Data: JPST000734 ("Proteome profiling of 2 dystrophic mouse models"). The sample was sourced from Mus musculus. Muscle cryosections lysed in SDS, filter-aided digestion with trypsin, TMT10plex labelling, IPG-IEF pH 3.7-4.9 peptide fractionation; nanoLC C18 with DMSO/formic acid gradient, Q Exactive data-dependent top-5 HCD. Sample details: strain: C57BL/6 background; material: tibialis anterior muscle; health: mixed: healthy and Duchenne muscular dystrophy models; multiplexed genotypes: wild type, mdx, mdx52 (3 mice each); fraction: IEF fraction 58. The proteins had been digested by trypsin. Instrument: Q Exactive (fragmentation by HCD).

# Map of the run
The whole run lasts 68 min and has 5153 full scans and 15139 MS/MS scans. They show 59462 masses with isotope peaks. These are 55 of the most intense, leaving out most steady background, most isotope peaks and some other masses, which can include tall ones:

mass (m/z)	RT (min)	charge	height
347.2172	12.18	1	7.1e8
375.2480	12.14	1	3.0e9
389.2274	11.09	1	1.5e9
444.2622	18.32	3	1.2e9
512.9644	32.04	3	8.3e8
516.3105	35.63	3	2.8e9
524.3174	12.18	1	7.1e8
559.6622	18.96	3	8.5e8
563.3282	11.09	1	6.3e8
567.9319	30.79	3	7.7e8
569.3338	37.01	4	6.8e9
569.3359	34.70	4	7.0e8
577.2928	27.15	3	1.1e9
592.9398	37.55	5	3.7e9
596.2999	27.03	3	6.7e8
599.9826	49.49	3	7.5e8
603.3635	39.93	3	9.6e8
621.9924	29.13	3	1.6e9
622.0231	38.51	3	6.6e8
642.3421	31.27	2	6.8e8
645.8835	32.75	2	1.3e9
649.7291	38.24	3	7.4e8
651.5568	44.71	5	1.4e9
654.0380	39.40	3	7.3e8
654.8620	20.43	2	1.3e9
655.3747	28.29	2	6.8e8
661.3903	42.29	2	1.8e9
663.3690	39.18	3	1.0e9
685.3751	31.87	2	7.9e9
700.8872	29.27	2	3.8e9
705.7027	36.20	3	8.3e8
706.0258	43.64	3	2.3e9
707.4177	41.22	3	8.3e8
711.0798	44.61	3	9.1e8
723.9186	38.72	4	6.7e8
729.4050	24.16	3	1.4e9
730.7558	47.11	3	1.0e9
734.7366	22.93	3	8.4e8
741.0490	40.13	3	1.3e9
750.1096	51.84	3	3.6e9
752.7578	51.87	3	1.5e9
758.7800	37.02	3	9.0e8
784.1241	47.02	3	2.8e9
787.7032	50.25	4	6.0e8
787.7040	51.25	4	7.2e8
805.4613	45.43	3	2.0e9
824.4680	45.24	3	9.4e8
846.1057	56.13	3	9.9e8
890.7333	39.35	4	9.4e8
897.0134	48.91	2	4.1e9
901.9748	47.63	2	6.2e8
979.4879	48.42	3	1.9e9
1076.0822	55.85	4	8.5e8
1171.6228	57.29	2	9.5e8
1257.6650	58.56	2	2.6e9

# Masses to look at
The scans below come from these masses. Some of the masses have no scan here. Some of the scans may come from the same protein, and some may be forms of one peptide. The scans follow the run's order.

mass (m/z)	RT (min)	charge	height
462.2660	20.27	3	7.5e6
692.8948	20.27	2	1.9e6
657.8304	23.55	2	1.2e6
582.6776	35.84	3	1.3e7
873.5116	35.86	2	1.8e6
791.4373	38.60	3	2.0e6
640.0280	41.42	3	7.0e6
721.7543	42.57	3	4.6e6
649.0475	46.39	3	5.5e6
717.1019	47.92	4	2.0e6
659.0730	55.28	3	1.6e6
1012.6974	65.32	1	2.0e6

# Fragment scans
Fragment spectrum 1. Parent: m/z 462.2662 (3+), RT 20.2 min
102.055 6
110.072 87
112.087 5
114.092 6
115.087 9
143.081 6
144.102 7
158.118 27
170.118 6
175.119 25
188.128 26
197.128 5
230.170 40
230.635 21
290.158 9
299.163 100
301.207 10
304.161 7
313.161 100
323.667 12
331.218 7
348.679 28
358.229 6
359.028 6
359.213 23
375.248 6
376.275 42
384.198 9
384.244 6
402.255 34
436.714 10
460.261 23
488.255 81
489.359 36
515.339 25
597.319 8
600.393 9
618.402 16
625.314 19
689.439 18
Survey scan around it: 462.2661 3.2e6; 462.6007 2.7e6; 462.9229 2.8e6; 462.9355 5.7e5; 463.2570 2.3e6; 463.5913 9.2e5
Peptide: (+229.16)-EEHAAELK(+229.16), very high
From: GRIP1-associated protein 1 (Gripap1, Q8VD04)
Annotated peaks:
mz,ion
102.055,E immonium
110.072,H immonium
115.087,int AA-28
143.081,int AA
230.170,intact tag
313.161,b3^2
331.218,a1
348.679,b4^2
359.213,b1
376.275,y1
384.198,b5^2
460.261,a2
488.255,b2
489.359,y2
597.319,a3
600.393,y3-18
618.402,y3
625.314,b3
689.439,y4

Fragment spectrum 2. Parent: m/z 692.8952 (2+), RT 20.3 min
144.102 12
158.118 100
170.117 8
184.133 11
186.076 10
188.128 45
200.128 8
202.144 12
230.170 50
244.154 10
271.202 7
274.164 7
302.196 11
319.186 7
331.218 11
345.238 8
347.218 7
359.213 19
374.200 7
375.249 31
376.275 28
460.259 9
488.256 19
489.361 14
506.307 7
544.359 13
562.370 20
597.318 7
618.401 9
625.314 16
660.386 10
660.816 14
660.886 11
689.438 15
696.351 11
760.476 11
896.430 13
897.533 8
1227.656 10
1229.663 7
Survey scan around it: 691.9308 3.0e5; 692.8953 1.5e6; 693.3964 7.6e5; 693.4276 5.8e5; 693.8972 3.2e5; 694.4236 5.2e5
The same neutral mass as scan 1, in a different charge state and at about the same time. The peaks in common include that scan's b1, b2, b3, y1, y2, y3 and y4.
Peptide: (+229.16)-EEHAAELK(+229.16), very high
From: GRIP1-associated protein 1 (Gripap1, Q8VD04)
Annotated peaks:
mz,ion
230.170,intact tag
331.218,a1
359.213,b1
376.275,y1
460.259,a2
488.256,b2
489.361,y2
597.318,a3
618.401,y3
625.314,b3
689.438,y4
696.351,b4
760.476,y5
896.430,b6
897.533,y6

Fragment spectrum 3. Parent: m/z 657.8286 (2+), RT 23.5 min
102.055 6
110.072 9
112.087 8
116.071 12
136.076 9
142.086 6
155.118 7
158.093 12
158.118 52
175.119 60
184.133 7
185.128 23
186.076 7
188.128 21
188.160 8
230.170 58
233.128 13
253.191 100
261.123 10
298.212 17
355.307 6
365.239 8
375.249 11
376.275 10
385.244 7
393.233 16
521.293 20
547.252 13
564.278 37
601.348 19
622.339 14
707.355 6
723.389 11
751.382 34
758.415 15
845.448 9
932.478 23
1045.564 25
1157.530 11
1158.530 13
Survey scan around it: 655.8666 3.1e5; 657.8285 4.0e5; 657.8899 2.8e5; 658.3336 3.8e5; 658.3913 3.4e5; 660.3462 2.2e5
Peptide: (+229.16)-YQTEPYER, very high
From: Peptidyl-prolyl cis-trans isomerase-like 4 (Ppil4, Q9CXG3)
Annotated peaks:
mz,ion
102.055,E immonium
112.087,R-17 immonium
136.076,Y immonium
158.093,y1-17
175.119,y1
230.170,intact tag
365.239,a1
393.233,b1
521.293,b2
547.252,y4-17
564.278,y4
622.339,b3
723.389,a4
751.382,b4

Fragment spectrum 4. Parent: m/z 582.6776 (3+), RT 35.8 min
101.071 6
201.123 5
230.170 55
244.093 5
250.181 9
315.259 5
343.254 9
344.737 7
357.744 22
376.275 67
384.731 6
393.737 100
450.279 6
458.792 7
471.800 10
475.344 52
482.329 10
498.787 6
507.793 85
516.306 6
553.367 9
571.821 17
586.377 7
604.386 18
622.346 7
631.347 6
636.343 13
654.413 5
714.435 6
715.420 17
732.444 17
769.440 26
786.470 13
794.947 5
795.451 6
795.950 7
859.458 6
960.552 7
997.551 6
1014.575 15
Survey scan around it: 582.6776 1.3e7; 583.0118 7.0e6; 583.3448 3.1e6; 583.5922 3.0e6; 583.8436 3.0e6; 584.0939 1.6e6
Peptide: (+229.16)-LRATDLDQEVK(+229.16), very high
From: Cullin-associated NEDD8-dissociated protein 2 (Cand2, Q6ZQ73)
Annotated peaks:
mz,ion
101.071,Q immonium
230.170,intact tag
244.093,int DQ
250.181,b2^2
315.259,a1
343.254,b1
376.275,y1
384.731,b5-18^2
393.737,b5^2
450.279,b6^2
475.344,y2
482.329,b2-17
498.787,b7-18^2
507.793,b7^2
553.367,b3-17
571.821,b8^2
586.377,y3-18
604.386,y3
636.343,b9^2
654.413,b4-17
714.435,y4-18
715.420,y4-17
732.444,y4
769.440,b5-17
786.470,b5
960.552,y6
997.551,b7-17
1014.575,b7

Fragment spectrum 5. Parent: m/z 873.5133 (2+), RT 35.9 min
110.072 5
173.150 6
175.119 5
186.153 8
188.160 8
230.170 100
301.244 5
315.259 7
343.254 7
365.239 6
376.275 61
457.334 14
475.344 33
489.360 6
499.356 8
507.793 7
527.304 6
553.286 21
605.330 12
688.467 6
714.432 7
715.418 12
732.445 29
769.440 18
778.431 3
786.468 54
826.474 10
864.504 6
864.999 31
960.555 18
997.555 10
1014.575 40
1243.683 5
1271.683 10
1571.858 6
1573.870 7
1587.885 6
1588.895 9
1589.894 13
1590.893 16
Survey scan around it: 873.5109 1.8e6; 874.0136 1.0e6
Same neutral mass as scan 4, at another charge and at about the same time. Recurring here: that scan's b1, b5, b7, b7^2, y1, y2, y4 and y6.
Peptide: (+229.16)-LRATDLDQEVK(+229.16), very high
From: Cullin-associated NEDD8-dissociated protein 2 (Cand2, Q6ZQ73)
Annotated peaks:
mz,ion
230.170,intact tag
315.259,a1
343.254,b1
376.275,y1
457.334,y2-18
475.344,y2
499.356,b2
507.793,b7^2
714.432,y4-18
715.418,y4-17
732.445,y4
769.440,b5-17
786.468,b5
864.504,precursor-18^2
864.999,precursor-17^2
960.555,y6
997.555,b7-17
1014.575,b7
1243.683,a9
1271.683,b9

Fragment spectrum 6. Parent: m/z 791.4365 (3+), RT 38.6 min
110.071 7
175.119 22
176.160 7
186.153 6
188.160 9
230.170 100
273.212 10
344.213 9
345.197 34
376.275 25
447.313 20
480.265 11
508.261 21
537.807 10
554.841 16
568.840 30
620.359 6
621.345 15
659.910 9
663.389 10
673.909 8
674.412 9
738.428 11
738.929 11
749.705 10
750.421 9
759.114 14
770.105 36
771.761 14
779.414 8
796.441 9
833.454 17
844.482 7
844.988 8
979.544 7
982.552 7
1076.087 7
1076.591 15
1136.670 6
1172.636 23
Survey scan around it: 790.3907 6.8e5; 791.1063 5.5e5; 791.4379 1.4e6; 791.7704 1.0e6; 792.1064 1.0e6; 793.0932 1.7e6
Peptide: (+229.16)-DYISAK(+229.16)PLEM(+15.99)SSEAK(+229.16), very high
From: StAR-related lipid transfer protein 7, mitochondrial (Stard7, Q8R1R3)
Annotated peaks:
mz,ion
230.170,intact tag
345.197,b1
376.275,y1
447.313,y2
480.265,a2
508.261,b2
568.840,b6^2
621.345,b3
663.389,y4
673.909,b8^2
674.412,b8^2+i
738.428,b9^2
738.929,b9^2+i
750.421,y5
770.105,precursor-64^3
779.414,b5
833.454,y6-64
1136.670,b6
1172.636,y9-64

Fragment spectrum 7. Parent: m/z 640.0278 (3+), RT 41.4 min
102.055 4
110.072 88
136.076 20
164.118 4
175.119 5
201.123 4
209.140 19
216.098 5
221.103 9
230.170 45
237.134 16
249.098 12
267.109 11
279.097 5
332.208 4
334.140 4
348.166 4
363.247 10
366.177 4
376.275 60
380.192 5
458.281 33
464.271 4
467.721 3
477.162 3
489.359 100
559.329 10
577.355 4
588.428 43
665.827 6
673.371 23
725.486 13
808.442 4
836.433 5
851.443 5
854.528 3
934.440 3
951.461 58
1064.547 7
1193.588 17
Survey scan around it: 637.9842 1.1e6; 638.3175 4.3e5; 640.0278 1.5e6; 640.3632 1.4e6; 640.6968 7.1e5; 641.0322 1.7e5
Peptide: (+229.16)-K(+100.02)TNYDIEHVIK(+229.16), high
From: Annexin A6 (Anxa6, P14824)
Annotated peaks:
mz,ion
102.055,E immonium
110.072,H immonium
136.076,Y immonium
209.140,int HV-28
216.098,int TN
230.170,intact tag
237.134,int HV
249.098,int EH-18
267.109,int EH
279.097,int YD
348.166,int EHV-18
363.247,y4^2
366.177,int EHV
376.275,y1
380.192,int IEH
458.281,b1
467.721,b5-17^2
489.359,y2
559.329,b2
588.428,y3
665.827,b8^2
673.371,b3
725.486,y4
808.442,a4
836.433,b4
854.528,y5
934.440,b5-17
951.461,b5
1064.547,b6
1193.588,b7

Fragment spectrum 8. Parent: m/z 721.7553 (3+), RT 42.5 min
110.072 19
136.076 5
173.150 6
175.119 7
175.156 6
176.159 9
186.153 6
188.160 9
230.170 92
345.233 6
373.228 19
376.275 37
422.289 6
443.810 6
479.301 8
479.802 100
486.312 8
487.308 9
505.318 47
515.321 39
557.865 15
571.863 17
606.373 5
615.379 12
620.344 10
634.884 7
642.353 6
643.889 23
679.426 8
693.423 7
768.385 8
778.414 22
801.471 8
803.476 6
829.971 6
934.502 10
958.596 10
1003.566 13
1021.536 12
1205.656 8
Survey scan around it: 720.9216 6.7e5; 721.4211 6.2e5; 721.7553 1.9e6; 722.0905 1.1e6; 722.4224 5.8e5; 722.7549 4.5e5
Peptide: (+229.16)-E(+14.02)IK(+229.16)DAISGVGTDEK(+229.16), high
From: Annexin A6 (Anxa6, P14824)
Annotated peaks:
mz,ion
230.170,intact tag
345.233,a1
373.228,b1
376.275,y1
422.289,b3^2
479.802,b4^2
486.312,b2
487.308,y2-18
505.318,y2
515.321,b5^2
571.863,b6^2
606.373,b7-18^2
615.379,b7^2
620.344,y3
634.884,b8-18^2
643.889,b8^2
693.423,b9^2
778.414,y5
829.971,b12^2
934.502,y7
958.596,b4
1021.536,y8
1205.656,y10

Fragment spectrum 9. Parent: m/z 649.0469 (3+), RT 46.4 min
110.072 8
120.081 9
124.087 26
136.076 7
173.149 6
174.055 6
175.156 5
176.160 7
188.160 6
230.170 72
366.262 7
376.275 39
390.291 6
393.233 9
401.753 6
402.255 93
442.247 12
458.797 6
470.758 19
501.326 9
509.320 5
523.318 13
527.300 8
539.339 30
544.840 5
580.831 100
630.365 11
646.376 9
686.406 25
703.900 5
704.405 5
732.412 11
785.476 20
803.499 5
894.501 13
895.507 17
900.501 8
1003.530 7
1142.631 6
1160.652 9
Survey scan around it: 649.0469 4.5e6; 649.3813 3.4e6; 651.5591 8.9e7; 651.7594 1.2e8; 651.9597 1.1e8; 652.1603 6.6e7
Peptide: (+229.16)-TK(+229.16)DIEDVFYK(+229.16), very high
From: Serine/arginine-rich splicing factor 1 (Srsf1, Q6PDM2)
Annotated peaks:
mz,ion
120.081,F immonium
136.076,Y immonium
230.170,intact tag
376.275,y1
402.255,b3^2
458.797,b4^2
523.318,b5^2
539.339,y2
580.831,b6^2
630.365,b7^2
686.406,y3
703.900,b8^2
704.405,b8^2+i
785.476,y4
803.499,b3
900.501,y5
1142.631,y7
1160.652,b6

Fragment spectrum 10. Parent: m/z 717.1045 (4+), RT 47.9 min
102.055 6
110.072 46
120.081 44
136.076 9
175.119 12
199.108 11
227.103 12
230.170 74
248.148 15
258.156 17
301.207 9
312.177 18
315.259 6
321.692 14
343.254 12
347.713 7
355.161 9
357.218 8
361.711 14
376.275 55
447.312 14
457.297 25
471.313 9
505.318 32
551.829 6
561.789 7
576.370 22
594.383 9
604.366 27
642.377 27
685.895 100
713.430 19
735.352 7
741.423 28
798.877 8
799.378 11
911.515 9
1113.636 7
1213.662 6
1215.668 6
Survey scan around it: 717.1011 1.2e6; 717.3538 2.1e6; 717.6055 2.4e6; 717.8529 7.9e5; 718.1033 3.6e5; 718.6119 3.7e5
Peptide: (+229.16)-LNFHPEQEEDQFFSM(+15.99)VHEK(+229.16), very high
From: FAST kinase domain-containing protein 4 (Tbrg4, Q91YM4)
Annotated peaks:
mz,ion
102.055,E immonium
110.072,H immonium
120.081,F immonium
199.108,int PE-28
227.103,int PE
230.170,intact tag
315.259,a1
321.692,y3^2
343.254,b1
355.161,int PEQ
376.275,y1
457.297,b2
505.318,y2
561.789,y7^2
576.370,a3
604.366,b3
642.377,y3
713.430,a4
741.423,b4
798.877,b11^2
799.378,b11^2+i
911.515,y6-64

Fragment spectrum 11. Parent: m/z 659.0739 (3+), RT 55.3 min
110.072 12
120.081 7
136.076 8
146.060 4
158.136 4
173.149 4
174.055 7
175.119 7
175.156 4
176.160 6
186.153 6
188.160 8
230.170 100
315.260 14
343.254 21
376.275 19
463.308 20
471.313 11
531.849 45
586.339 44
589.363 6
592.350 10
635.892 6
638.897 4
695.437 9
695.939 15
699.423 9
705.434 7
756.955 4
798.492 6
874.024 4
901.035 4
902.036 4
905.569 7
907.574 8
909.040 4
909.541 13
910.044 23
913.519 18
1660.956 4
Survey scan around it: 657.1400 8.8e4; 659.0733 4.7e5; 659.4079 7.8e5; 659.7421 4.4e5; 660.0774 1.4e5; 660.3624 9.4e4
Peptide: (+229.16)-LQDLVDK(+229.16)LQSK(+229.16) isolated at M+1, moderate / (+229.16)-LQEELAK(+229.16)LSEK(+229.16), very low
More than one peptide fits the precursor and some of the fragments.
Annotated peaks, taking the likeliest candidate:
mz,ion
230.170,intact tag
315.260,a1
343.254,b1
376.275,y1
463.308,y2
471.313,b2
586.339,b3
635.892,b7^2
699.423,b4
798.492,b5
913.519,b6

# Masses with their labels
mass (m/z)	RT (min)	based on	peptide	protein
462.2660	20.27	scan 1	(+229.16)-EEHAAELK(+229.16)	Gripap1
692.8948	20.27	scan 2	(+229.16)-EEHAAELK(+229.16)	Gripap1
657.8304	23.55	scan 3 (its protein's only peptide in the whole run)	(+229.16)-YQTEPYER	Ppil4 (rests on one peptide)
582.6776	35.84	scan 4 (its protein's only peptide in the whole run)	(+229.16)-LRATDLDQEVK(+229.16)	Cand2 (rests on one peptide)
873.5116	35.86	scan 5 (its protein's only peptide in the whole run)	(+229.16)-LRATDLDQEVK(+229.16)	Cand2 (rests on one peptide)
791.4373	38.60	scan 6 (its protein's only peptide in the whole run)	(+229.16)-DYISAK(+229.16)PLEM(+15.99)SSEAK(+229.16)	Stard7 (rests on one peptide)
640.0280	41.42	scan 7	(+229.16)-K(+100.02)TNYDIEHVIK(+229.16)	Anxa6
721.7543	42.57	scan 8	(+229.16)-E(+14.02)IK(+229.16)DAISGVGTDEK(+229.16)	Anxa6
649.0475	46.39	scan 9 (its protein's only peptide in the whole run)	(+229.16)-TK(+229.16)DIEDVFYK(+229.16)	Srsf1 (rests on one peptide)
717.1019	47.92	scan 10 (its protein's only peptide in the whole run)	(+229.16)-LNFHPEQEEDQFFSM(+15.99)VHEK(+229.16)	Tbrg4 (rests on one peptide)
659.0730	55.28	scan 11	(+229.16)-LQDLVDK(+229.16)LQSK(+229.16) isolated at M+1 (uncertain)	-
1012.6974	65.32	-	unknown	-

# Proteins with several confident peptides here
- Scans 7 and 8: 2 peptides of Annexin A6 (Anxa6, P14824). These scans cover residues 100-113 and 569-579 of its 673 residues.